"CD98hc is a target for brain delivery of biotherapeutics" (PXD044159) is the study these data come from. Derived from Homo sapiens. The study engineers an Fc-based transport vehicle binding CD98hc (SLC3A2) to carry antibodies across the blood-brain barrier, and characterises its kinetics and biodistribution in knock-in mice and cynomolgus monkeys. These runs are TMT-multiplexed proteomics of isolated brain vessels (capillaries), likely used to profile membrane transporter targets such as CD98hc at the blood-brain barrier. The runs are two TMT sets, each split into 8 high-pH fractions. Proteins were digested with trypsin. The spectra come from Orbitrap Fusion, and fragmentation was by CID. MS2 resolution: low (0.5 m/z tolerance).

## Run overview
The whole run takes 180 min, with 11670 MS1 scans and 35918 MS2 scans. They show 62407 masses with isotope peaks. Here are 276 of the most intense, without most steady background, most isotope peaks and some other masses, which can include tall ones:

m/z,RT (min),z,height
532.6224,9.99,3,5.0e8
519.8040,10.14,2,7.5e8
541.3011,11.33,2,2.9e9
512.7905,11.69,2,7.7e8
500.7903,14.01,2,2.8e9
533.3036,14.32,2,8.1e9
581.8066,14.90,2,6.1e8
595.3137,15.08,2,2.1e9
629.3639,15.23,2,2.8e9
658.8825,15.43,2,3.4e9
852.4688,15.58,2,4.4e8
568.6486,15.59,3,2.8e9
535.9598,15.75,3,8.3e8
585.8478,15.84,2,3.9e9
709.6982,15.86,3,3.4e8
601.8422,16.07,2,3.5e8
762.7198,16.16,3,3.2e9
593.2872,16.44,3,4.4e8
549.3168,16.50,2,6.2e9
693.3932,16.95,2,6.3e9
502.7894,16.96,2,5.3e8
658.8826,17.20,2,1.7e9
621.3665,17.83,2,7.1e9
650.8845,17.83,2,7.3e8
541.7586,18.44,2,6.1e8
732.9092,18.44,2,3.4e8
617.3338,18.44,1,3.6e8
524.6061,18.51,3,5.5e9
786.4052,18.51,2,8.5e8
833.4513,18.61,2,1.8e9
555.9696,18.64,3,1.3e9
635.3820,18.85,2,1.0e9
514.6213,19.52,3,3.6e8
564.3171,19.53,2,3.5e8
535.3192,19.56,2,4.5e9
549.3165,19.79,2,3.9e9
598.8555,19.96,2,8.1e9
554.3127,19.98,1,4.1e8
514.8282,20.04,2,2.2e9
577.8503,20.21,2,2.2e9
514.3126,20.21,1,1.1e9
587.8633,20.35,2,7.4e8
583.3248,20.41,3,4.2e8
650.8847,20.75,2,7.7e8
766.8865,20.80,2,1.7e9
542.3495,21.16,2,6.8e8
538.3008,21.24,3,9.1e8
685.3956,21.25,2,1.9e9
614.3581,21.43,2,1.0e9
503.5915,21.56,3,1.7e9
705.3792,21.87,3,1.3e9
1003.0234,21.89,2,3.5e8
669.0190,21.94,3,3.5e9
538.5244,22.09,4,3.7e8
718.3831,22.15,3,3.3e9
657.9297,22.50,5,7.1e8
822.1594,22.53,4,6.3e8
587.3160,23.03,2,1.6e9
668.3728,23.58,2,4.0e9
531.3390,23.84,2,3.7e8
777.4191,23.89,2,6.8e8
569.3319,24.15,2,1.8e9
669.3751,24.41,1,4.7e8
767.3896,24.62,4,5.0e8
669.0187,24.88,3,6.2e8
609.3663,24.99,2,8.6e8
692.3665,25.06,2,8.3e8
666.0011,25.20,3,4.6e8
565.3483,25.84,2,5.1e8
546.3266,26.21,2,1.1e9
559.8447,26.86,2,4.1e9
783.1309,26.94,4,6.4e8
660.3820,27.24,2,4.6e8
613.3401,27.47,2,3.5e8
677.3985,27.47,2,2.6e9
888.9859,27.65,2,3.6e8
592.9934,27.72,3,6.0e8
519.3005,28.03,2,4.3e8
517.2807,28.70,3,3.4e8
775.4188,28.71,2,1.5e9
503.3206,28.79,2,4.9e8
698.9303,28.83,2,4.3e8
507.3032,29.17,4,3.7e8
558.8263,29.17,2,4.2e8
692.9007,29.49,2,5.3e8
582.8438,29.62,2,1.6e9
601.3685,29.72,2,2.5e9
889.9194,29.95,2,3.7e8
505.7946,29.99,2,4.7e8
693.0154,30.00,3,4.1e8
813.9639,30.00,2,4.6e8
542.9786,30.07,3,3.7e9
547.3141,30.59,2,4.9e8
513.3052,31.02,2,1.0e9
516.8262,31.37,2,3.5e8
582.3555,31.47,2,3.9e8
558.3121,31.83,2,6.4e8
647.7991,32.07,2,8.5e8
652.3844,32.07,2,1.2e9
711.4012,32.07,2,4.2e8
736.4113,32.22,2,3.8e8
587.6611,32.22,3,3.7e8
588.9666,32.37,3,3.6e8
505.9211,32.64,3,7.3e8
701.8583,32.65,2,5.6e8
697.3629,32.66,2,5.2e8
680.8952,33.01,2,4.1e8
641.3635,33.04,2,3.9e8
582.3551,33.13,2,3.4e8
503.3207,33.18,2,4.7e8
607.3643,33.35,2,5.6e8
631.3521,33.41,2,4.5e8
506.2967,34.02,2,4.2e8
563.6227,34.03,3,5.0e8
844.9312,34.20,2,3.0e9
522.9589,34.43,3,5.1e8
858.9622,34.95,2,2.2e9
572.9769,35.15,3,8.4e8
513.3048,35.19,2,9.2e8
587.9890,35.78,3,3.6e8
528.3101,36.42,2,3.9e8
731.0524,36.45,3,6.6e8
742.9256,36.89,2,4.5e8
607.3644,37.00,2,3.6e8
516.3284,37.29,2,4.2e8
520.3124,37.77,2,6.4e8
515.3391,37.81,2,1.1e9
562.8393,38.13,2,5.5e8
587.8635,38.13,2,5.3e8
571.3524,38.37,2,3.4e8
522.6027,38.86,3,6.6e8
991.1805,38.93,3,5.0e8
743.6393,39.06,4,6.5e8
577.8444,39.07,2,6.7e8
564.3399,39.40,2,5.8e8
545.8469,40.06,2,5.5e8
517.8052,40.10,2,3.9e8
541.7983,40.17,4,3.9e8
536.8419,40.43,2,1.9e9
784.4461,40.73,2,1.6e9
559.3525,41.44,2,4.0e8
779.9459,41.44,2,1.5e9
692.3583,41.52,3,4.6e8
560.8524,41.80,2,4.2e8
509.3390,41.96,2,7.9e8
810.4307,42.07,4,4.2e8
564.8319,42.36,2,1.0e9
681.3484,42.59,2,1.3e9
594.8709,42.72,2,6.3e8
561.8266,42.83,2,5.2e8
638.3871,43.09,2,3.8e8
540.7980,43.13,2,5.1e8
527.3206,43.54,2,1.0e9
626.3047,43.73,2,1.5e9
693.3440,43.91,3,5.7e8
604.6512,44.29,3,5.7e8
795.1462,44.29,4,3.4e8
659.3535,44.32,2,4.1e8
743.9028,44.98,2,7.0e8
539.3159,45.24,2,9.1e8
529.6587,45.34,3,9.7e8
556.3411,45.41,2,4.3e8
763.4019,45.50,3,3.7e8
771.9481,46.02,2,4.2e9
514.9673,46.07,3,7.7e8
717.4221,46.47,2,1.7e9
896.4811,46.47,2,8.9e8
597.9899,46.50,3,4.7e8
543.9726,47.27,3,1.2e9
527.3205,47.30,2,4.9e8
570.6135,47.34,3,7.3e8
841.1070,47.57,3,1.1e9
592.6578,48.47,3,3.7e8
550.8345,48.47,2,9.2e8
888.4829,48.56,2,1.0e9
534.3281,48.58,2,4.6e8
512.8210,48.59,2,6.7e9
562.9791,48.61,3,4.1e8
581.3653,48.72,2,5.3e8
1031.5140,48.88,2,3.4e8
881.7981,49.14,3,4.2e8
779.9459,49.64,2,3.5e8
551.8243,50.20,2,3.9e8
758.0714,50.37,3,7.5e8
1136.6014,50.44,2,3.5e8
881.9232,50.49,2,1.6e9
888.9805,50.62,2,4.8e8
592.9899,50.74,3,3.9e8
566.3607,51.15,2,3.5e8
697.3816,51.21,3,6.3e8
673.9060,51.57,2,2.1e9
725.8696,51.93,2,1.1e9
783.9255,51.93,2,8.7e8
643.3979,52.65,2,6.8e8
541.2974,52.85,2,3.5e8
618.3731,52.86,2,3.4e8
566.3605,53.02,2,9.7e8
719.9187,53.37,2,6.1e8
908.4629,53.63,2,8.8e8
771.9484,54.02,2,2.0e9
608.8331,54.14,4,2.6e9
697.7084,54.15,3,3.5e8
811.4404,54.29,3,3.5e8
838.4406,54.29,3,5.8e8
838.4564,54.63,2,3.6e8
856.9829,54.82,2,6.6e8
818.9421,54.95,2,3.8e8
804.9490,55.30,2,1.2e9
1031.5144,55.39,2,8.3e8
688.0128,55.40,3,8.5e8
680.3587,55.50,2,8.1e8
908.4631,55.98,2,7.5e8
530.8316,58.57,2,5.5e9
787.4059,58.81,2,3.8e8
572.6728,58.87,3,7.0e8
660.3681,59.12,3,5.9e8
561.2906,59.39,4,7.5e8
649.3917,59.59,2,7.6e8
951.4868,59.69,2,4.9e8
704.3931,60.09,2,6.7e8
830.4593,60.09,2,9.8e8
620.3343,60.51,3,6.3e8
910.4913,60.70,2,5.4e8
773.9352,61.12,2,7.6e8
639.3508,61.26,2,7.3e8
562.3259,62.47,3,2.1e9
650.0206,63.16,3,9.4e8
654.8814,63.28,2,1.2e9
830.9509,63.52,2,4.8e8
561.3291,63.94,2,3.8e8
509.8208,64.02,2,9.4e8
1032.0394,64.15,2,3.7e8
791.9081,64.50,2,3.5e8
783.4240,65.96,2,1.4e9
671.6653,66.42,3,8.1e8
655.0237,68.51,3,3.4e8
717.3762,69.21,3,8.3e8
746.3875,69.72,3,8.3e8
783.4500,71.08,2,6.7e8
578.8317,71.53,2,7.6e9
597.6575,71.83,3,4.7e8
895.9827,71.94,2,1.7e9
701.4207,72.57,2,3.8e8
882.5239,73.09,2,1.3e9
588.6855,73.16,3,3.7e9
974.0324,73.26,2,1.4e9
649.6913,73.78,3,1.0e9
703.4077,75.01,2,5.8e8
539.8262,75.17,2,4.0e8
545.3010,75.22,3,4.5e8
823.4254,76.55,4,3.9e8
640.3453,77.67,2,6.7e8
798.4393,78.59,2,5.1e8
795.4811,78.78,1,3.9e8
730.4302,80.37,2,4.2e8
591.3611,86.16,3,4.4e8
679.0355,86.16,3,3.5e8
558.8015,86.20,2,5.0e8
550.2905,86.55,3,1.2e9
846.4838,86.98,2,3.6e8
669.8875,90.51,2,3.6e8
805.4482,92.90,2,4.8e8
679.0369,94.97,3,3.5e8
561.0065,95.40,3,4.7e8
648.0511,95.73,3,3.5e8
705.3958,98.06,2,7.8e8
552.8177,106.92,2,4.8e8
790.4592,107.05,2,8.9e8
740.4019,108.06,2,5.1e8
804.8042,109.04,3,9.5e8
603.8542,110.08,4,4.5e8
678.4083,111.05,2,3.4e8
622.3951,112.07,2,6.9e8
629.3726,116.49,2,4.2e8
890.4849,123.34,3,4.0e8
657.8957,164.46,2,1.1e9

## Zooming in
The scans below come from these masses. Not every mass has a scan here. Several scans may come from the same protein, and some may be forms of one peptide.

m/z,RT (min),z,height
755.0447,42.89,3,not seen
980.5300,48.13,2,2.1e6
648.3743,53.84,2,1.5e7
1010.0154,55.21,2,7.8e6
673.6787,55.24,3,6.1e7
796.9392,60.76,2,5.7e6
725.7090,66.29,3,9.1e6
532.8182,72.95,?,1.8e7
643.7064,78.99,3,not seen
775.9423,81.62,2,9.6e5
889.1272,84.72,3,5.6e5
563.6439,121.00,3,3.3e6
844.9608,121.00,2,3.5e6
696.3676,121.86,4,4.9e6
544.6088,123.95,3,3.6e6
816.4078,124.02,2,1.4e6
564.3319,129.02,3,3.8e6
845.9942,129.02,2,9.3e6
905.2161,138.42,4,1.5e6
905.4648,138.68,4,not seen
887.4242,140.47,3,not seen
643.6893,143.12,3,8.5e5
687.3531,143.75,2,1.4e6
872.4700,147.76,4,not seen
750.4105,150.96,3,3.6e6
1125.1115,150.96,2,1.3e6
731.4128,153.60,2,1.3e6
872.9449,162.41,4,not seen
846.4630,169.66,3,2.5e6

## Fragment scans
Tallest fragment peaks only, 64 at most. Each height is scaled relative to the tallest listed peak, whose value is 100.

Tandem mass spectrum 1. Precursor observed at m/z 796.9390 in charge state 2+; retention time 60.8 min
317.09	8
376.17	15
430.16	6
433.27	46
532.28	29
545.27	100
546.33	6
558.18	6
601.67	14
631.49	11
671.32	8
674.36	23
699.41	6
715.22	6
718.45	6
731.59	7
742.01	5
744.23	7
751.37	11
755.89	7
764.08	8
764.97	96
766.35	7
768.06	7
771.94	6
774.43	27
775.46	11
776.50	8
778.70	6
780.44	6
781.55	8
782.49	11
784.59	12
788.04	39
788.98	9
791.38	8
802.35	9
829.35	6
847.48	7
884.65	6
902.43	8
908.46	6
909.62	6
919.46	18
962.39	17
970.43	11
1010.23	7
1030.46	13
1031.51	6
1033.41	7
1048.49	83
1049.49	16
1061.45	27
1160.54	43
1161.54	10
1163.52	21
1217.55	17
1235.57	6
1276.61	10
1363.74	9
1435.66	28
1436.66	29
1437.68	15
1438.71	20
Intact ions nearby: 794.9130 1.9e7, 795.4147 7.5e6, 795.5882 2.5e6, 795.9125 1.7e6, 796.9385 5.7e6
Annotation: {"y1 +K(+229.16)": 376.17, "y2 +G": 433.27, "y3 +V": 532.28, "y4 +V": 631.49, "y5 +C(+57.02)": 791.38, "y6 +Q": 919.46, "y7 +E": 1048.49, "y8 +D": 1163.52, "y9 +L": 1276.61, "b1 +(+229.16)-S": 317.09, "b2 +L": 430.16, "b3 +D": 545.27, "b4 +E": 674.36, "b5 +Q": 802.35, "b6 +C(+57.02)": 962.39, "b7 +V": 1061.45, "b8 +V": 1160.54, "b9 +G": 1217.55, "y5-NH3": 774.43, "y6-NH3": 902.43, "y7-H2O": 1030.46, "a7": 1033.41, "precursor-H2O++": 788.04, "b3 M+1": 546.33, "y5-NH3 M+1": 775.46, "y7 M+1": 1049.49, "b8 M+1": 1161.54}
Putative IDs:
- (+229.16)-SLDEQC(+57.02)VVGK(+229.16), 0.99

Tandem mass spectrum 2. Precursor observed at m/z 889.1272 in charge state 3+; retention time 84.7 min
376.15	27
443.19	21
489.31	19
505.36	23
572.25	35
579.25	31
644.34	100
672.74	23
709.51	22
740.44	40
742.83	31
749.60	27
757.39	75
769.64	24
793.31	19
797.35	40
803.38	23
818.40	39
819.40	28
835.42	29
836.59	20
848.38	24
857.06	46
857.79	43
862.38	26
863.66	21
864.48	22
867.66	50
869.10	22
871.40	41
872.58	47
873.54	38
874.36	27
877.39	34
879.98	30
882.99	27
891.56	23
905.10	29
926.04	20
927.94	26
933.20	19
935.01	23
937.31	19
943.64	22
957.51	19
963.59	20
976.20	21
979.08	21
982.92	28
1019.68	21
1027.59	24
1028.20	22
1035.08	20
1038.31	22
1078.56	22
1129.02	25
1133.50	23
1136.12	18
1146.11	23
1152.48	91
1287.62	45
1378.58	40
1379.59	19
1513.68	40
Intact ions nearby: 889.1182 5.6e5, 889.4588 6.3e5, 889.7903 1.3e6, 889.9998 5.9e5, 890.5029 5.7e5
Annotation: {"y5": 579.25, "y7 +TL": 793.31, "y9 +HP": 1027.59, "y11 +PY": 1287.62, "y11++": 644.34, "y13 +PE": 1513.68, "y13++": 757.39, "y16++ +GGS": 857.79, "y18++ +PG": 935.01, "y19++ +G": 963.59, "b3 +(+229.16)-GGV": 443.19, "b4 +E": 572.25, "b6 +PA": 740.44, "b7 +G": 797.35, "b12": 1152.48, "b14 +PE": 1378.58, "b18++": 937.31, "b22++": 1129.02, "y18-H2O++": 926.04, "b18-H2O++": 927.94, "b20-H2O++": 1035.08, "b14 M+1": 1379.59}
Putative IDs:
- (+229.16)-GGVEPAGPGGGSPEPYHPTLGIYAR, 0.90

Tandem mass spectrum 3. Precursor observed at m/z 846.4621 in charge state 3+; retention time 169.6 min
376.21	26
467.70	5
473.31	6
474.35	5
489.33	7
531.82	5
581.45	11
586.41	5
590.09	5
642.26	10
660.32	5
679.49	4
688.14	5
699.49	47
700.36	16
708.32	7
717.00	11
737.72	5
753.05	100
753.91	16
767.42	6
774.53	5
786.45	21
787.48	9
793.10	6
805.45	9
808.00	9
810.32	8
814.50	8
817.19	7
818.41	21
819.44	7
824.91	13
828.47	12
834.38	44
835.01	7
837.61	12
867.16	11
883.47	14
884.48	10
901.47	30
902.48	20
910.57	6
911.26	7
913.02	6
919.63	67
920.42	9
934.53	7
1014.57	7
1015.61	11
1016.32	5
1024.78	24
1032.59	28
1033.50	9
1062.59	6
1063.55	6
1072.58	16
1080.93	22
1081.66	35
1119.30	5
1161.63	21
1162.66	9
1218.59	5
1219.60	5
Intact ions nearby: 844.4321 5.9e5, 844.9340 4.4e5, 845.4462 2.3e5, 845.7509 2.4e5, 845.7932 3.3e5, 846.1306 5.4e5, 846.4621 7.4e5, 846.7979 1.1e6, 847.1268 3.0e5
Annotation: {"y1 +K(+229.16)": 376.21, "y2 +L": 489.33, "y4 +PL": 699.49, "y5 +S": 786.45, "y6 +D": 901.47, "y7 +M": 1032.59, "b4": 642.26, "b5 +Y": 805.45, "b6 +E": 934.53, "b7 +Q": 1062.59, "b8 +V": 1161.63, "b8++": 581.45, "b9 +G": 1218.59, "b12++ +TNA": 753.05, "b13++ +M": 818.41, "b15++ +DS": 919.63, "b17++ +PL": 1024.78, "b18++ +L": 1080.93, "y6-H2O": 883.47, "y7-H2O": 1014.57, "b11-H2O++": 708.32, "b15-H2O++": 910.57, "b17-H2O++ or y7-NH3": 1015.61, "y4 M+1": 700.36, "y5 M+1": 787.48, "y6 M+1": 902.48, "y7 M+1": 1033.50, "b8 M+1": 1162.66}
Putative IDs:
- (+229.16)-AIDIYEQVGTNAMDSPLLK(+229.16) via the M+1 peak, 0.90

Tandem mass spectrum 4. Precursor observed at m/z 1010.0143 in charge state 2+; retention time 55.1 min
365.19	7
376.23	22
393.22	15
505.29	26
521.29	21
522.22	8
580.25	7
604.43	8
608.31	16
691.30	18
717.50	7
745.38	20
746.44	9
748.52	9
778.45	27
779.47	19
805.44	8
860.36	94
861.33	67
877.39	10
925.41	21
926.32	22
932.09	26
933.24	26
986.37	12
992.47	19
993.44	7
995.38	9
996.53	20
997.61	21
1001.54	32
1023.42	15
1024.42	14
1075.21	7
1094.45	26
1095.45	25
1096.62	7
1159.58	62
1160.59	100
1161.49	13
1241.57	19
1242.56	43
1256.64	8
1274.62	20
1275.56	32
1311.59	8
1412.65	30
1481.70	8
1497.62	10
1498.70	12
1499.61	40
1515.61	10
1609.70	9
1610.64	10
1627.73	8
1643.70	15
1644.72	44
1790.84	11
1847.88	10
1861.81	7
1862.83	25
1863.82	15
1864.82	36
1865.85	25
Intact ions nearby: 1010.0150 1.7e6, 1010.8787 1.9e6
Annotation: {"y1 +K(+229.16)": 376.23, "y2 +E": 505.29, "y3 +V": 604.43, "y4 +S": 691.30, "y5 +S": 778.45, "y6 +F": 925.41, "y7 +A": 996.53, "y8 +Y": 1159.58, "y9 +D": 1274.62, "y11 +SH": 1498.70, "b1 +(+229.16)-Y": 393.22, "b2 +Q": 521.29, "b3 +S": 608.31, "b4 +H": 745.38, "b5 +D": 860.36, "b6 +Y": 1023.42, "b7 +A": 1094.45, "b8 +F": 1241.57, "b12": 1643.70, "y9-H2O": 1256.64, "y11-NH3": 1481.70, "y12-NH3": 1609.70, "b9-NH3": 1311.59, "b11-NH3": 1497.62, "a1": 365.19, "a4": 717.50, "b2 M+1": 522.22, "b4 M+1": 746.44, "b5 M+1": 861.33, "y12-NH3 M+1": 1610.64}
Putative IDs:
- (+229.16)-YQSHDYAFSSVEK(+229.16), 0.99

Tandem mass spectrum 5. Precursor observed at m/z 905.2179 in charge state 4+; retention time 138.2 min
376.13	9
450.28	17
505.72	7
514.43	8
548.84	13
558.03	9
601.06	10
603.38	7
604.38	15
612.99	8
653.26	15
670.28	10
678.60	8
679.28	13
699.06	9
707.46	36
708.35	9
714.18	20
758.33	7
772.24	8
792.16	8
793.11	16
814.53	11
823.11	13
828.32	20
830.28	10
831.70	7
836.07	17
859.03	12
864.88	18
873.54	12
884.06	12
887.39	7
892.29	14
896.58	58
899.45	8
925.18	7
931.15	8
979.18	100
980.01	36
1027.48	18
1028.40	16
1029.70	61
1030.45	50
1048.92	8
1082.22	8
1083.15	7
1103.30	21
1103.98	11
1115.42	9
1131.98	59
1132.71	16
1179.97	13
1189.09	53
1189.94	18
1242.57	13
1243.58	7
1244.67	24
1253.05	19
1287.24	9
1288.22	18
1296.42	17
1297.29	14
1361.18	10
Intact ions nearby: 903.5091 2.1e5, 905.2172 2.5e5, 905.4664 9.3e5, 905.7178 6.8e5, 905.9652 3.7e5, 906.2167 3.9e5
Annotation: {"y1 +K(+229.16)": 376.13, "y15++": 979.18, "y15+++": 653.26, "y16++ +T": 1029.70, "y17++ +F": 1103.30, "y18++ +G": 1131.98, "y19++ +N": 1189.09, "y20++ +Q": 1253.05, "y21++ +S": 1296.42, "b4": 601.06, "b5 +I": 714.18, "b6 +N": 828.32, "b7 +A": 899.45, "b8 +Q": 1027.48, "b10 +SQ": 1242.57, "b12++ +NG": 707.46, "b14++ +FT": 831.70, "y21-H2O++": 1287.24}
Putative IDs:
- (+229.16)-EGANINAQSQNGFTPLYMAAQENHIDVVK(+229.16), 0.99

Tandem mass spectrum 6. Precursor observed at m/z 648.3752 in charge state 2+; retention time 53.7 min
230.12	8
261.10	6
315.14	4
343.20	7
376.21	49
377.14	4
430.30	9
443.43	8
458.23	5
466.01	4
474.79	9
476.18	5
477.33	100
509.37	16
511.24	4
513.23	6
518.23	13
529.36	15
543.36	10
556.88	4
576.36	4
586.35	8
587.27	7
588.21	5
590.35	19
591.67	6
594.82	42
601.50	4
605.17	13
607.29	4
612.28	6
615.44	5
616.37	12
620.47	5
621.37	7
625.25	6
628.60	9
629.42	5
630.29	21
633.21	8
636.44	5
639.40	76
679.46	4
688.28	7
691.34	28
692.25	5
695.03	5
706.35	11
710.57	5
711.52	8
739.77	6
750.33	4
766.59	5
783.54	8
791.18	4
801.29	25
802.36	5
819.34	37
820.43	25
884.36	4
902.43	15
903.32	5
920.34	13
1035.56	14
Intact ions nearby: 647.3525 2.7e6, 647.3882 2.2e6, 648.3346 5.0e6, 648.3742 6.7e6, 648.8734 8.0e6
Annotation: {"y1 +K(+229.16)": 376.21, "y2 +T": 477.33, "y3 +L": 590.35, "y4 +T": 691.34, "y5 +E": 820.43, "y6++ +Q": 474.79, "y7 +S": 1035.56, "y7++": 518.23, "b2 +IF": 261.10, "b4 +SQ": 476.18, "b5 +E": 605.17, "b6 +T": 706.35, "b7 +L": 819.34, "b8 +T": 920.34, "y7-H2O++": 509.37, "b4-H2O": 458.23, "b6-H2O": 688.28, "b7-H2O": 801.29, "b8-H2O": 902.43, "precursor-H2O++": 639.40, "y1 M+1": 377.14, "y4 M+1": 692.25}
Putative IDs:
- IFSQETLTK(+229.16), 0.99

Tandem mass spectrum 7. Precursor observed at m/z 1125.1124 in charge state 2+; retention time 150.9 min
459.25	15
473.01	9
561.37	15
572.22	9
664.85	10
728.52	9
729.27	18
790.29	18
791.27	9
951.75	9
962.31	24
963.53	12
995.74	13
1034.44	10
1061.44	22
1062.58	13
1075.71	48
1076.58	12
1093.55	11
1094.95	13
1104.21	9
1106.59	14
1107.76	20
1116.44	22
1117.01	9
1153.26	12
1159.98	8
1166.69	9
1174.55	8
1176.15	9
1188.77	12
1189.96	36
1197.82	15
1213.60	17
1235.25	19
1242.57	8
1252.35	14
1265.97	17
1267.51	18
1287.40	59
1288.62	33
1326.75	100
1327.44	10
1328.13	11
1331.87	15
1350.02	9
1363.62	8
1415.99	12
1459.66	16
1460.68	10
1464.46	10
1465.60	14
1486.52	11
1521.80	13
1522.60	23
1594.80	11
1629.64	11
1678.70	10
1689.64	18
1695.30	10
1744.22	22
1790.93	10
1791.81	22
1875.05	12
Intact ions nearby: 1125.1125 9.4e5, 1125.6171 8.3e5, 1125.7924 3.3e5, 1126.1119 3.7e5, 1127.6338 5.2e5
Annotation: {"y3 +NAK(+229.16)": 561.37, "y5 +ND": 790.29, "y7 +GD": 962.31, "y8 +I": 1075.71, "y11 +YLL": 1464.46, "y12 +G": 1521.80, "y15 +LGV": 1790.93, "b2 +(+229.16)-ND": 459.25, "b3 +L": 572.22, "b5 +GV": 728.52, "b8 +GYL": 1061.44, "b9 +L": 1174.55, "b10 +I": 1287.40, "b12 +GD": 1459.66, "b11-H2O": 1326.75, "y5 M+1": 791.27, "b8 M+1": 1062.58, "y8 M+1": 1076.58, "b12 M+1": 1460.68}
Putative IDs:
- (+229.16)-NDLGVGYLLIGDNDNAK(+229.16), 0.99

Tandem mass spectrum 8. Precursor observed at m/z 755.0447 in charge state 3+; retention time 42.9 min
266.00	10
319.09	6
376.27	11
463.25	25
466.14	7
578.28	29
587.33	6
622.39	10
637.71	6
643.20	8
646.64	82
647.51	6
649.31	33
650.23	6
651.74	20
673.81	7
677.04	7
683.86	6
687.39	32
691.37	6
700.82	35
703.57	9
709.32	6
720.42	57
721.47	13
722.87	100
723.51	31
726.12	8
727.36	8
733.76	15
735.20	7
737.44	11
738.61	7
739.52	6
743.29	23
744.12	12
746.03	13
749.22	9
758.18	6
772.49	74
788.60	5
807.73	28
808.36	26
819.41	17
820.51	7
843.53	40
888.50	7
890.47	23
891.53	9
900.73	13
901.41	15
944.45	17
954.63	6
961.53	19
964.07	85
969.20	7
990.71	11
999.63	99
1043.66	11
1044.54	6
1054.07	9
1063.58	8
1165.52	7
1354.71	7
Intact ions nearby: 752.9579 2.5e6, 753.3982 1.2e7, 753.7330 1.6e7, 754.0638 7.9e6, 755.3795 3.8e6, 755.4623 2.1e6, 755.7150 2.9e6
Annotation: {"y1 +K(+229.16)": 376.27, "y2 +S": 463.25, "y3 +D": 578.28, "y4 +A": 649.31, "y5 +A": 720.42, "y6 +V": 819.41, "y7 +A": 890.47, "y8 +A": 961.53, "y17++": 964.07, "y18++ +A": 999.63, "y19++ +Q": 1063.58, "y19+++": 709.32, "b2 +HQ": 266.00, "b11": 1165.52, "b12++ +H": 651.74, "b13++ +A": 687.39, "b14++ +A": 722.87, "b15++ +V": 772.49, "b16++ +A": 807.73, "b17++ +A": 843.53, "b18++ +D": 901.41, "b3-H2O": 319.09, "b19++ or y8-NH3": 944.45, "y4 M+1": 650.23, "y5 M+1": 721.47, "y6 M+1": 820.51, "y7 M+1": 891.53}
Putative IDs:
- HQAPC(+57.02)GPQAFAHAAVAADSK(+229.16), 0.99

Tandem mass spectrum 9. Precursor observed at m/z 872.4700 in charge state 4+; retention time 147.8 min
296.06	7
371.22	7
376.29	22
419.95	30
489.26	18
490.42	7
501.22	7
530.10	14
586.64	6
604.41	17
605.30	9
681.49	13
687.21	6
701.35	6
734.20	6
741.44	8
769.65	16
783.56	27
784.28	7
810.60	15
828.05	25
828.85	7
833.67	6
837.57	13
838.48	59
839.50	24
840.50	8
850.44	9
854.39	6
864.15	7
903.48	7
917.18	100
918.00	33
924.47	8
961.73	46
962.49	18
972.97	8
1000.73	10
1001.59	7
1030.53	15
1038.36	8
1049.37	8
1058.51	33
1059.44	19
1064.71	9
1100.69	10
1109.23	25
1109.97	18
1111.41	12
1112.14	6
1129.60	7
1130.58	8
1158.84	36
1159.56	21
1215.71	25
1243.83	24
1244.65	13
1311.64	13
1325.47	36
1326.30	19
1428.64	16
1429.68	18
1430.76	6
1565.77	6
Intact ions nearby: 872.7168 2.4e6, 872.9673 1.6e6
Annotation: {"y1 +K(+229.16)": 376.29, "y2 +I": 489.26, "y3 +D": 604.41, "y4 +H": 741.44, "y4++": 371.22, "y5 +P": 838.48, "y5++": 419.95, "y13++": 828.05, "y16++ +PAV": 961.73, "y17+++ +H": 687.21, "y21+++": 810.60, "b3 +(+229.16)-LGT": 501.22, "b5 +AE": 701.35, "b9": 1129.60, "b12 +IAD": 1428.64, "b13 +H": 1565.77, "b13++": 783.56, "b16++ +PAV": 917.18, "b20++": 1109.23, "b21++ +V": 1158.84, "b23++ +IG": 1243.83, "b24++ +Y": 1325.47, "b19-H2O++": 1064.71, "y7 or b8": 1058.51, "y2 M+1": 490.42, "y3 M+1": 605.30, "y5 M+1": 839.50}
Putative IDs:
- (+229.16)-LGTAEIEDAIADHPAVPESAVIGYPHDIK(+229.16), 0.99

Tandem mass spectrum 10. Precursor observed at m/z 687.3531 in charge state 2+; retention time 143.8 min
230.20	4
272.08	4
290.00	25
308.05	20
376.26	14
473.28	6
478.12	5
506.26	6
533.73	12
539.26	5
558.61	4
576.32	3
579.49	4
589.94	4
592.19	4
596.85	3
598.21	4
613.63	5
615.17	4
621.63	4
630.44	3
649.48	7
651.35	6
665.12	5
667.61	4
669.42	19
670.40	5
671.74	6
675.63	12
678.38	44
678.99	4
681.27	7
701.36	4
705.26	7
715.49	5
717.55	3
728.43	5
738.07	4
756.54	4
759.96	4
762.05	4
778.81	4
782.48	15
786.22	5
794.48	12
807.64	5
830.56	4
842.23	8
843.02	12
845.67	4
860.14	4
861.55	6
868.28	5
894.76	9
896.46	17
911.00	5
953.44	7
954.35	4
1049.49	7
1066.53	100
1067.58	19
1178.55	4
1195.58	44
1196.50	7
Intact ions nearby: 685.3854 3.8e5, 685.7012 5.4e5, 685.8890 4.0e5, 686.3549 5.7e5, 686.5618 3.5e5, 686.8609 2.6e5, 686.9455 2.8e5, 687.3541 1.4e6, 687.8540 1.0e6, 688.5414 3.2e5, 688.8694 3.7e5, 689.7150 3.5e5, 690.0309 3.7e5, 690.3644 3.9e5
Annotation: {"y2 +EC(+57.02)": 308.05, "y4 +GI": 478.12, "y5 +N": 592.19, "y6 +L": 705.26, "y7 +Y": 868.28, "b2 +(+229.16)-LY": 506.26, "b3 +Y": 669.42, "b4 +L": 782.48, "b5 +N": 896.46, "b6 +G": 953.44, "b7 +I": 1066.53, "b8 +E": 1195.58, "y2-H2O": 290.00, "b3-H2O": 651.35, "b7-NH3": 1049.49, "b8-NH3": 1178.55, "precursor-H2O++": 678.38, "b3 M+1": 670.40, "b6 M+1": 954.35, "b7 M+1": 1067.58, "b8 M+1": 1196.50}
Putative IDs:
- (+229.16)-LYYLNGIEC(+57.02), 0.99

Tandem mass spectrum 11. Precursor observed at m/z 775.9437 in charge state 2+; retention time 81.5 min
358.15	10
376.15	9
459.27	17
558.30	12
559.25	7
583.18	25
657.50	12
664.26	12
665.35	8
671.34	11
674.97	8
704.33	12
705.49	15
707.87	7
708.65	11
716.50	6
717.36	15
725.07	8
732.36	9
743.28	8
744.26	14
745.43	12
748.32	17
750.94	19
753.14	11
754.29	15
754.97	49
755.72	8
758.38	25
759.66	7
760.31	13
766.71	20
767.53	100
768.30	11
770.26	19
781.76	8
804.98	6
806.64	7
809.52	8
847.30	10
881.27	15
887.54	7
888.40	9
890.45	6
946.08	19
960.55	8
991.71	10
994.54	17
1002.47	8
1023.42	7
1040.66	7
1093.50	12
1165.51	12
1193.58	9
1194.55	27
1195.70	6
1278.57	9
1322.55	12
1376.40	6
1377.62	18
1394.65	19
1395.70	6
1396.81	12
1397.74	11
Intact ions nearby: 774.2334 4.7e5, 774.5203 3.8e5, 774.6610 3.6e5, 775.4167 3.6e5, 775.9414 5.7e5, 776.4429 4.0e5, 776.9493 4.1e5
Annotation: {"y5": 664.26, "y10": 1193.58, "b1 +(+229.16)-Q": 358.15, "b2 +T": 459.27, "b3 +V": 558.30, "b4 +I": 671.34, "b5 +S": 758.38, "b6 +E": 887.54}
Putative IDs:
- (+229.16)-QTVISENYLVR, 0.60

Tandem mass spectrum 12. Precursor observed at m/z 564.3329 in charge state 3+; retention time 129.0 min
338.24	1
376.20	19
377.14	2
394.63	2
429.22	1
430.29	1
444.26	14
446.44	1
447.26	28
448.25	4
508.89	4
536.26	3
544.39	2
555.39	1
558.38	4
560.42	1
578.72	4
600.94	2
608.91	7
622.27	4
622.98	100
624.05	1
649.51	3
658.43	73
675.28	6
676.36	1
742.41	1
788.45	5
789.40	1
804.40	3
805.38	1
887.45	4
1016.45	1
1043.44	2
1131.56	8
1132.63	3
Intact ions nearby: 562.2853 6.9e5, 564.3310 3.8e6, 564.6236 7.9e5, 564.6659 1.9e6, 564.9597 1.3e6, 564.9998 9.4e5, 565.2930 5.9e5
Annotation: {"y1 +K(+229.16)": 376.20, "y2 +A": 447.26, "y5 +EDI": 804.40, "b5": 788.45, "b5++": 394.63, "b6 +V": 887.45, "b6++": 444.26, "b8 +ED": 1131.56, "b9++ +I": 622.98, "b10++ +A": 658.43, "b10-H2O++": 649.51, "precursor-H2O+++": 558.38, "y1 M+1": 377.14, "y2 M+1": 448.25, "b5 M+1": 789.40, "y5 M+1": 805.38, "b8 M+1": 1132.63}
Putative IDs:
- (+229.16)-LGQM(+15.99)LVEDIAK(+229.16), 0.99

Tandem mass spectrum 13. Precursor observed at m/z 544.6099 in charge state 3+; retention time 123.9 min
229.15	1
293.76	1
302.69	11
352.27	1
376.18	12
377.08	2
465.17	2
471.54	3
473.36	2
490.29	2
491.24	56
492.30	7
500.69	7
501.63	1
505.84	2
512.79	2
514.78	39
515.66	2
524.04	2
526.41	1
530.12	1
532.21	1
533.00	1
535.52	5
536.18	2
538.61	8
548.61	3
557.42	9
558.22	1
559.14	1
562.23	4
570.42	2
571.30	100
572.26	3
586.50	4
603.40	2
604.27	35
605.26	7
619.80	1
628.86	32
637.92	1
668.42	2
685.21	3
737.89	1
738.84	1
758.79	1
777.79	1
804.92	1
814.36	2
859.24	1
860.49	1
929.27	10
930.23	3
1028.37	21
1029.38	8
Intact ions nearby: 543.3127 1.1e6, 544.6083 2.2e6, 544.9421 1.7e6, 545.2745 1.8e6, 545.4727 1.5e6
Annotation: {"y1 +K(+229.16)": 376.18, "y2 +D": 491.24, "y3 +L": 604.27, "y3++": 302.69, "b5": 685.21, "b6 +E": 814.36, "b7 +D": 929.27, "b8 +V": 1028.37, "b8++": 514.78, "b9++ +L": 571.30, "b10++ +D": 628.86, "y2-H2O": 473.36, "b8-H2O++": 505.84, "b9-H2O++": 562.23, "precursor-H2O+++": 538.61, "y1 M+1": 377.08, "y2 M+1": 492.30, "y3 M+1": 605.26, "b7 M+1": 930.23, "b8 M+1": 1029.38}
Putative IDs:
- MHMWVEDVLDK(+229.16), 0.99

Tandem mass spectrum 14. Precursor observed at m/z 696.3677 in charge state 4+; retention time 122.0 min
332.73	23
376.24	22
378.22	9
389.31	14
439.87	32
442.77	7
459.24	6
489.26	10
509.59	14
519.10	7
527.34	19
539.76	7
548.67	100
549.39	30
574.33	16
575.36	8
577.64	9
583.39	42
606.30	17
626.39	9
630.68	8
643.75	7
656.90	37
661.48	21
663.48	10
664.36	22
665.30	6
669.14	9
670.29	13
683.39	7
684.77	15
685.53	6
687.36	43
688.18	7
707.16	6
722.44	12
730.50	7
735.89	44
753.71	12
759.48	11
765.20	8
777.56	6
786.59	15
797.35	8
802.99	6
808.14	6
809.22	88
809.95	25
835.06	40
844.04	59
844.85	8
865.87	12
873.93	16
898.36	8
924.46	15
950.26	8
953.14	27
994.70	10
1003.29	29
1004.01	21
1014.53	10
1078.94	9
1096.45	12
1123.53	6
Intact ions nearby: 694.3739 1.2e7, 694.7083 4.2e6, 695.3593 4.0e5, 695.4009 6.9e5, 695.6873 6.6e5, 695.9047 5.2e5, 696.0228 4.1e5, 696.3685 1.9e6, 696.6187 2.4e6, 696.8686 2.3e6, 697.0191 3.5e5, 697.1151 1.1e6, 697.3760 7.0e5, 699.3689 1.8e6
Annotation: {"y1 +K(+229.16)": 376.24, "y2 +L": 489.26, "y3 +H": 626.39, "y4++ +E": 378.22, "y5++ +E": 442.77, "y7 +PD": 1096.45, "y7++": 548.67, "y8++ +D": 606.30, "y9++ +Q": 670.29, "y10++ +M": 735.89, "y11++ +F": 809.22, "y12++ +E": 873.93, "y13++ +T": 924.46, "y14++ +G": 953.14, "y15++ +T": 1003.29, "y16+++ +L": 707.16, "b3 +(+229.16)-ILA": 527.34, "b4 +H": 664.36, "b4++": 332.73, "b5 +L": 777.56, "b5++": 389.31, "b6++ +T": 439.87, "b10++": 656.90, "b11++ +M": 722.44, "b12++ +Q": 786.59, "b13++ +D": 844.04, "b15++ +PD": 950.26, "b16++ +E": 1014.53, "b17++ +E": 1078.94, "b5-H2O": 759.48, "b13-H2O++": 835.06, "b9++ or y12+++": 583.39, "b4 M+1": 665.30}
Putative IDs:
- (+229.16)-ILAHLTGTEFMQDPDEEHLK(+229.16), 0.99

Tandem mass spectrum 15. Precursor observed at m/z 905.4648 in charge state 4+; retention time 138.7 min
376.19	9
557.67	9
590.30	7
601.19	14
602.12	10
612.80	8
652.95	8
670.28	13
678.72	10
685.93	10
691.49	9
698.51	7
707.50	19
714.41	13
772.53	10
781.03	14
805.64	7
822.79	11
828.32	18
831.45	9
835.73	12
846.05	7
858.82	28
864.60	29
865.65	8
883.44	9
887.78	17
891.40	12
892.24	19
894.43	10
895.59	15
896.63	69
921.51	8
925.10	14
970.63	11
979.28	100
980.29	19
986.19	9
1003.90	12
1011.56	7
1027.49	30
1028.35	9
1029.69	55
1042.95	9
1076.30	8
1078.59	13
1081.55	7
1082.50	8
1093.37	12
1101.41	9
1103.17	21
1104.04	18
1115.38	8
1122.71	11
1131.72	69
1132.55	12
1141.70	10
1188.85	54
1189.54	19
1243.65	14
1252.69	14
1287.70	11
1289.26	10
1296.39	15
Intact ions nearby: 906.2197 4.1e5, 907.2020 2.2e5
Annotation: {"y1 +K(+229.16)": 376.19, "y10++": 691.49, "y15++": 979.28, "y16++ +T": 1029.69, "y17++ +F": 1103.17, "y18++ +G": 1131.72, "y19++ +N": 1188.85, "y20++ +Q": 1252.69, "y21++ +S": 1296.39, "y21+++": 864.60, "b4": 601.19, "b5 +I": 714.41, "b6 +N": 828.32, "b8 +AQ": 1027.49, "b14++": 831.45, "b8 M+1": 1028.35}
Putative IDs:
- (+229.16)-EGANINAQSQNGFTPLYMAAQENHIDVVK(+229.16) via the M+1 peak, 0.85

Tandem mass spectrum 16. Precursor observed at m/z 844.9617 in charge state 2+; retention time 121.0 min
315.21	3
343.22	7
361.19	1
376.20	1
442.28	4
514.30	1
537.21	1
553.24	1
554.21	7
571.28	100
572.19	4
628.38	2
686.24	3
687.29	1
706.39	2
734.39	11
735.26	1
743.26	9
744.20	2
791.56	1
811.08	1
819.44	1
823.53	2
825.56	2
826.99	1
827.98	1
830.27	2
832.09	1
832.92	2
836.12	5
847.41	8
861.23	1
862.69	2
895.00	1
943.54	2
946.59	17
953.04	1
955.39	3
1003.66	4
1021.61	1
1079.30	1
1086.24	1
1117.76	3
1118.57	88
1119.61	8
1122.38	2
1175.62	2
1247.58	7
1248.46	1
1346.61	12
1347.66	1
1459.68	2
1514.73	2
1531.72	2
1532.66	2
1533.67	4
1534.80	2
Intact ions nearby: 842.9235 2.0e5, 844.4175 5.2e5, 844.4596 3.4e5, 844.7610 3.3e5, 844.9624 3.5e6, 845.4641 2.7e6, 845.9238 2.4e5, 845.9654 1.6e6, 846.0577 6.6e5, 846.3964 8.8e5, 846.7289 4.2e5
Annotation: {"y6": 686.24, "y7 +G": 743.26, "y9 +LV": 955.39, "y10 +Y": 1118.57, "y11 +E": 1247.58, "y12 +V": 1346.61, "b1 +(+229.16)-I": 343.22, "b2 +V": 442.28, "b4 +EY": 734.39, "b5 +L": 847.41, "b6 +V": 946.59, "b7 +G": 1003.66, "b9 +DG": 1175.62, "b12 +PQN": 1514.73, "y5-NH3": 554.21, "a1": 315.21, "y5 or b3": 571.28, "precursor-H2O++": 836.12, "y6 M+1": 687.29, "b4 M+1": 735.26, "y7 M+1": 744.20, "y10 M+1": 1119.61, "y11 M+1": 1248.46, "y12 M+1": 1347.66}
Putative IDs:
- (+229.16)-IVEYLVGDGPQNR, 0.99

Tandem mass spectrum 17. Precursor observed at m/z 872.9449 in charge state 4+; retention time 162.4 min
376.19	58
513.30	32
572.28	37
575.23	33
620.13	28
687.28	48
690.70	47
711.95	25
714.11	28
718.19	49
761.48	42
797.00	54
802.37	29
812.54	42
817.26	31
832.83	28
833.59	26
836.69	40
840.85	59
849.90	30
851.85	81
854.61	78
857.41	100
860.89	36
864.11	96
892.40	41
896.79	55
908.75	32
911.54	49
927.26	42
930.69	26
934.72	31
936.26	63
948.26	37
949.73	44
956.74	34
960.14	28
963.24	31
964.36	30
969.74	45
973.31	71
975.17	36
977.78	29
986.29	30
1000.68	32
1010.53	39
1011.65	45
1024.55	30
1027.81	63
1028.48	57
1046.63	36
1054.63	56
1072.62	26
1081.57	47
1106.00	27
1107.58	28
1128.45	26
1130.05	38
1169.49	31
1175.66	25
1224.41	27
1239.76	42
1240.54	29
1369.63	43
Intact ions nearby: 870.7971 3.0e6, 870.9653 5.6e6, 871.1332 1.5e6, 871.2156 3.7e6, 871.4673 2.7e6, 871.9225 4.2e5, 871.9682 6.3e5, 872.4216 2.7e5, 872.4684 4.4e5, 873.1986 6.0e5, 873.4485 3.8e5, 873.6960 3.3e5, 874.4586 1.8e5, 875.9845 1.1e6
Annotation: {"y5": 572.28, "y6 +D": 687.28, "y7 +D": 802.37, "y9 +HA": 1010.53, "y11++ +VE": 620.13, "y20++": 1081.57, "b6": 812.54, "b7 +V": 911.54, "b8 +L": 1024.55, "b18++": 1028.48, "b21++ +PVV": 1175.66, "b24+++ +EHA": 896.79, "b26+++ +DD": 973.31, "y20-H2O++": 1072.62, "y23-H2O++ or y23-NH3++": 1224.41}
Putative IDs:
- (+229.16)-VGVIVDVLSDTASNHNGFPVVEHADDTQPAR, 0.90

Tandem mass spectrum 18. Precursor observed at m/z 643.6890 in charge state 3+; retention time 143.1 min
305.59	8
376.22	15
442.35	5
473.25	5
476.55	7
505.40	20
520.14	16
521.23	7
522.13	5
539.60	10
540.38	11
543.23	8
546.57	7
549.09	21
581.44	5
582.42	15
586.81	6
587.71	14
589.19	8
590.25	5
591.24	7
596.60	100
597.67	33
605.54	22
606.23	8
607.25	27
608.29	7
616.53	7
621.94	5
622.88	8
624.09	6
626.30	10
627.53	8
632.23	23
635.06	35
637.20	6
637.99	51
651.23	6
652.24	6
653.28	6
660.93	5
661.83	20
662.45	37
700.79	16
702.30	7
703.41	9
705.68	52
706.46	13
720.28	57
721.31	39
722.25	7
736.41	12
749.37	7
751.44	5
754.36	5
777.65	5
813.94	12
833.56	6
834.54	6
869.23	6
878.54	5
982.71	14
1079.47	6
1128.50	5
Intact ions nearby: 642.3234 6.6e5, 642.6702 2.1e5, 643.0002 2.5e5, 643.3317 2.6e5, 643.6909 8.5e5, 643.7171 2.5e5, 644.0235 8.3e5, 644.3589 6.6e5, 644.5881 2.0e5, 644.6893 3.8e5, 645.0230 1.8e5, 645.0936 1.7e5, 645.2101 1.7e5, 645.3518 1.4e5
Annotation: {"y4": 520.14, "y5 +S": 607.25, "y6 +I": 720.28, "y7 +I": 833.56, "y11++": 582.42, "b2 +(+229.16)-IV": 442.35, "b8++": 505.40, "b9++ +S": 549.09, "b10++ +I": 605.54, "b11++ +I": 661.83, "b12++ +S": 705.68, "b14++ +DT": 813.94, "y5-H2O": 589.19, "y6-H2O": 702.30, "y6-NH3": 703.41, "b10-H2O++": 596.60, "precursor-H2O+++": 637.99, "y4 M+1": 521.23, "y5 M+1": 608.29}
Putative IDs:
- (+229.16)-IVPNIDAGSIISDTER, 0.99

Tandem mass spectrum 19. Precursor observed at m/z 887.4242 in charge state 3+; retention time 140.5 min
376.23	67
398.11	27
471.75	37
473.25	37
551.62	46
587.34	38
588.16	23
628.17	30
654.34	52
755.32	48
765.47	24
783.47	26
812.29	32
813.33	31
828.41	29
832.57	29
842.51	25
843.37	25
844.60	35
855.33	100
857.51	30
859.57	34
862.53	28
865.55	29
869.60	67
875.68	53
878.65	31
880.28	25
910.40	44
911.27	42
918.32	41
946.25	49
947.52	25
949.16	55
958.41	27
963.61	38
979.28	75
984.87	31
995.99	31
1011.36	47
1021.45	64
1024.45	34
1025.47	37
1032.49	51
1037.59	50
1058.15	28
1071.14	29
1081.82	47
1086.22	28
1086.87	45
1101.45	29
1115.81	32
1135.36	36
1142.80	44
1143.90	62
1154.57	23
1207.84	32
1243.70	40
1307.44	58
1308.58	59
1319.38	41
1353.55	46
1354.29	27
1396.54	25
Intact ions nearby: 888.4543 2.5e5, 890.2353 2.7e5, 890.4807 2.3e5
Annotation: {"y1 +K(+229.16)": 376.23, "y4 +FEI": 765.47, "y5 +D": 880.28, "y17++": 1115.81, "b11++": 755.32, "b17++": 1086.22, "b18++ +I": 1142.80, "y5-H2O": 862.53, "b13-H2O++": 832.57}
Putative IDs:
- (+229.16)-ISGPC(+57.02)VVC(+57.02)SC(+57.02)C(+57.02)GDVDFEIK(+229.16), 0.90

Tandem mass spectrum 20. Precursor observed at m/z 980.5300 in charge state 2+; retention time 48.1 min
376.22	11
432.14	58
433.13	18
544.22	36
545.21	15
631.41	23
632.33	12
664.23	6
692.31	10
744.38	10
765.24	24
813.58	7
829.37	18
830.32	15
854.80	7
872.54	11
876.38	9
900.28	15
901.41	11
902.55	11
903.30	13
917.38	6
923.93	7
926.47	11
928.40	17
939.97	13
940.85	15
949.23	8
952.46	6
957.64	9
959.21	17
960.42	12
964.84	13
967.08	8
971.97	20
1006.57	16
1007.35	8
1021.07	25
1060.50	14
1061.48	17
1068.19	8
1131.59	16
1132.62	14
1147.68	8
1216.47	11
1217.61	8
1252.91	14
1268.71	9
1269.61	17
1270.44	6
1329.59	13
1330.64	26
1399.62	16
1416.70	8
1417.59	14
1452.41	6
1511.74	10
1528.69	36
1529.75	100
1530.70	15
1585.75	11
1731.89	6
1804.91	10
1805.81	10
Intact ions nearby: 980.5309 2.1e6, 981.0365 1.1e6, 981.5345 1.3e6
Annotation: {"y1 +K(+229.16)": 376.22, "y3 +PA": 544.22, "y4 +S": 631.41, "y5 +L": 744.38, "y7 +GA": 872.54, "y9 +TS": 1060.50, "y10 +A": 1131.59, "y11 +H": 1268.71, "y13 +PY": 1528.69, "b2 +(+229.16)-SD": 432.14, "b4 +PY": 692.31, "b5 +H": 829.37, "b6 +A": 900.28, "b10": 1216.47, "b11 +L": 1329.59, "b12 +S": 1416.70, "y13-NH3": 1511.74, "a4": 664.23, "b2 M+1": 433.13, "y3 M+1": 545.21, "y4 M+1": 632.33, "b6 M+1": 901.41, "y10 M+1": 1132.62, "b10 M+1": 1217.61}
Putative IDs:
- (+229.16)-SDPYHATSGALSPAK(+229.16), 0.99

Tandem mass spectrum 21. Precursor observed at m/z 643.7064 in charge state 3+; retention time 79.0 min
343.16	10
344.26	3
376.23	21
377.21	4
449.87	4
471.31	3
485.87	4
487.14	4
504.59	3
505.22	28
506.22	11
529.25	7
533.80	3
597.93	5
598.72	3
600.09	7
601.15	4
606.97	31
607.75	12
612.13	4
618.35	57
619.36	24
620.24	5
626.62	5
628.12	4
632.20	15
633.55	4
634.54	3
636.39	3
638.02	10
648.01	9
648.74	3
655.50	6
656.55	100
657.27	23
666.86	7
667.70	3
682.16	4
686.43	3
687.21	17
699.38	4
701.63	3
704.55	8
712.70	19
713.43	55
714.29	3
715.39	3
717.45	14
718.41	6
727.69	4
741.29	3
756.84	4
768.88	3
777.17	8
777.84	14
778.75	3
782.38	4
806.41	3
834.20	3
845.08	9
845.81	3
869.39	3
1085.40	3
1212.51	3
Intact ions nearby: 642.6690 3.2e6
Annotation: {"y1 +K(+229.16)": 376.23, "y2 +E": 505.22, "y3 +I": 618.35, "y4 +V": 717.45, "b1 +(+229.16)-I": 343.16, "b5": 741.29, "b6 +Q": 869.39, "b7++ +T": 485.87, "b9 +NQ": 1212.51, "b9++": 606.97, "b10++ +V": 656.55, "b11++ +I": 712.70, "b12++ +E": 777.84, "y4-H2O": 699.38, "precursor-H2O+++": 638.02, "y1 M+1": 377.21, "y2 M+1": 506.22, "y3 M+1": 619.36, "y4 M+1": 718.41}
Putative IDs:
- (+229.16)-IPATEQTNQVIEK(+229.16), 0.99

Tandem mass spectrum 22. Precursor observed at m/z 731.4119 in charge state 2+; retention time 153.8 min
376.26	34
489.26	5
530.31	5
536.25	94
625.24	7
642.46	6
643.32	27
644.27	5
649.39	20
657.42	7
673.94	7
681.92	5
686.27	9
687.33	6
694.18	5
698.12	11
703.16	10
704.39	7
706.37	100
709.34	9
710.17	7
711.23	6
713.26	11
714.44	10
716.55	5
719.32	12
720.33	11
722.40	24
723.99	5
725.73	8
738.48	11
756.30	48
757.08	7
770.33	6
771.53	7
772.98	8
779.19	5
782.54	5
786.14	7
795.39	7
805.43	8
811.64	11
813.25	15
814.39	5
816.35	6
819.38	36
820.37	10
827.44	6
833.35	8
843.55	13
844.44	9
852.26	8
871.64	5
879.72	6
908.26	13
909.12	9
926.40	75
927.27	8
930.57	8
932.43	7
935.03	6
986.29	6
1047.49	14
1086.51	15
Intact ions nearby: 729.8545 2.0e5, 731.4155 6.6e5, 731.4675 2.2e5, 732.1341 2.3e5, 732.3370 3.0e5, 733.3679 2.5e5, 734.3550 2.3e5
Annotation: {"y1 +K(+229.16)": 376.26, "y2 +C(+57.02)": 536.25, "y3 +I": 649.39, "y4 +G": 706.37, "y5 +I": 819.38, "y6 +I": 932.43, "y7 +D": 1047.49, "y10++ +SLV": 673.94, "b5": 530.31, "b6 +I": 643.32, "b7 +I": 756.30, "b8 +G": 813.25, "b9 +I": 926.40, "b10 +C(+57.02)": 1086.51, "b6-H2O": 625.24, "b8-H2O": 795.39, "precursor-H2O++": 722.40, "b6 M+1": 644.27, "b8 M+1": 814.39, "y5 M+1": 820.37, "b9 M+1": 927.27}
Putative IDs:
- DSLVDIIGIC(+57.02)K(+229.16), 0.99

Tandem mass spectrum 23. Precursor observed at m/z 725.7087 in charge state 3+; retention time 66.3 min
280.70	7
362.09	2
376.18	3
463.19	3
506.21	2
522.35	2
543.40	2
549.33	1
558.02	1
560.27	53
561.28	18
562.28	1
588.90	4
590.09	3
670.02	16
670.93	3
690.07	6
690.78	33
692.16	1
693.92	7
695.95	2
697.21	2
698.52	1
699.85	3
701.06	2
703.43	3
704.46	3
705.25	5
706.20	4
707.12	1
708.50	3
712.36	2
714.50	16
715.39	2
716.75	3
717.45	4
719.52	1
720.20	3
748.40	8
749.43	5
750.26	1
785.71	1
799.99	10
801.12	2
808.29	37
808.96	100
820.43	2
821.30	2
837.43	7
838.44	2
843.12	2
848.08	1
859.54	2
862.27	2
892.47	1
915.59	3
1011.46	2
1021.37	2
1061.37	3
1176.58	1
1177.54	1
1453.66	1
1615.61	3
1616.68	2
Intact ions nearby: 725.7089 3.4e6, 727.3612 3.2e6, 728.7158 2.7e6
Annotation: {"y1 +K(+229.16)": 376.18, "y2 +S": 463.19, "y3 +P": 560.27, "y3++": 280.70, "y4++ +Y": 362.09, "y5 +N": 837.43, "y10++": 714.50, "b4": 748.40, "b7 +PSE": 1061.37, "b9++ +NY": 670.02, "b11 +NY": 1615.61, "b11++": 808.29, "b7-H2O++": 522.35, "y3 M+1": 561.28, "y5 M+1": 838.44, "b11 M+1": 1616.68}
Putative IDs:
- (+229.16)-IYNQPSENYNYPSK(+229.16), 0.99

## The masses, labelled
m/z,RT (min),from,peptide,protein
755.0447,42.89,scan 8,HQAPC(+57.02)GPQAFAHAAVAADSK(+229.16),GGT5
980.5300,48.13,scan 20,(+229.16)-SDPYHATSGALSPAK(+229.16),GJA1
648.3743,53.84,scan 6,IFSQETLTK(+229.16),PCYOX1
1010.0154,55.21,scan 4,(+229.16)-YQSHDYAFSSVEK(+229.16),PCYOX1
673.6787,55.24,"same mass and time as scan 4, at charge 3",(+229.16)-YQSHDYAFSSVEK(+229.16),PCYOX1
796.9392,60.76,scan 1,(+229.16)-SLDEQC(+57.02)VVGK(+229.16),PLSCR1
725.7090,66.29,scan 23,(+229.16)-IYNQPSENYNYPSK(+229.16),TM6SF1
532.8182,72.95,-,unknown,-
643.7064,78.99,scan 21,(+229.16)-IPATEQTNQVIEK(+229.16),LNPK
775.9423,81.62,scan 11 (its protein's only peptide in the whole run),(+229.16)-QTVISENYLVR (uncertain),"DOCK2, if the peptide is right (rests on one peptide)"
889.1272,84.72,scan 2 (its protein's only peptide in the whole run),(+229.16)-GGVEPAGPGGGSPEPYHPTLGIYAR,LHFPL2 (rests on one peptide)
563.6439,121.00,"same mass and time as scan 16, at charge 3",(+229.16)-IVEYLVGDGPQNR,LNPK
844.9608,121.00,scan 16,(+229.16)-IVEYLVGDGPQNR,LNPK
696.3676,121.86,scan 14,(+229.16)-ILAHLTGTEFMQDPDEEHLK(+229.16),PDLIM7
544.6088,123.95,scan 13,MHMWVEDVLDK(+229.16),PCYOX1
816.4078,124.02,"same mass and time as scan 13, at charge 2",MHMWVEDVLDK(+229.16),PCYOX1
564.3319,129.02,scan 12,(+229.16)-LGQM(+15.99)LVEDIAK(+229.16),GGT5
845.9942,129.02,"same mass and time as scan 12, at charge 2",(+229.16)-LGQM(+15.99)LVEDIAK(+229.16),GGT5
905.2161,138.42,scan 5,(+229.16)-EGANINAQSQNGFTPLYMAAQENHIDVVK(+229.16),ANK2
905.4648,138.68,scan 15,(+229.16)-EGANINAQSQNGFTPLYMAAQENHIDVVK(+229.16) via the M+1 peak,ANK2
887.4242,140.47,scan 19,(+229.16)-ISGPC(+57.02)VVC(+57.02)SC(+57.02)C(+57.02)GDVDFEIK(+229.16),PLSCR1
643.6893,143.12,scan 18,(+229.16)-IVPNIDAGSIISDTER,NBEA
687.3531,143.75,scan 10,(+229.16)-LYYLNGIEC(+57.02),PCYOX1
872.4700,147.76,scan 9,(+229.16)-LGTAEIEDAIADHPAVPESAVIGYPHDIK(+229.16),ACSS1
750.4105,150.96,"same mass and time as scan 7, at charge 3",(+229.16)-NDLGVGYLLIGDNDNAK(+229.16),ASPH
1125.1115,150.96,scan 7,(+229.16)-NDLGVGYLLIGDNDNAK(+229.16),ASPH
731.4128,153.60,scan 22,DSLVDIIGIC(+57.02)K(+229.16),RPA1
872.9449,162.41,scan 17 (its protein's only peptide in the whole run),(+229.16)-VGVIVDVLSDTASNHNGFPVVEHADDTQPAR,CLCN7 (rests on one peptide)
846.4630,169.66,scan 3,(+229.16)-AIDIYEQVGTNAMDSPLLK(+229.16) via the M+1 peak,NAPA

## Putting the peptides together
- Scans 1 and 19: 2 peptides of Phospholipid scramblase 1 (PLSCR1, O15162). These scans cover residues 230-258 of its 318 residues.
- Scans 4, 6, 10 and 13: 4 peptides of Prenylcysteine oxidase 1 (PCYOX1, Q9UHG3). These scans cover residues 152-162, 169-181, 407-415 and 454-462 of its 505 residues.
- Scans 8 and 12: 2 peptides of Glutathione hydrolase 5 proenzyme (GGT5, P36269). These scans cover residues 32-51 and 240-250 of its 586 residues.
- Scans 16 and 21: 2 peptides of Endoplasmic reticulum junction formation protein lunapark (LNPK, Q9C0E8). These scans cover residues 259-271 and 370-382 of its 428 residues.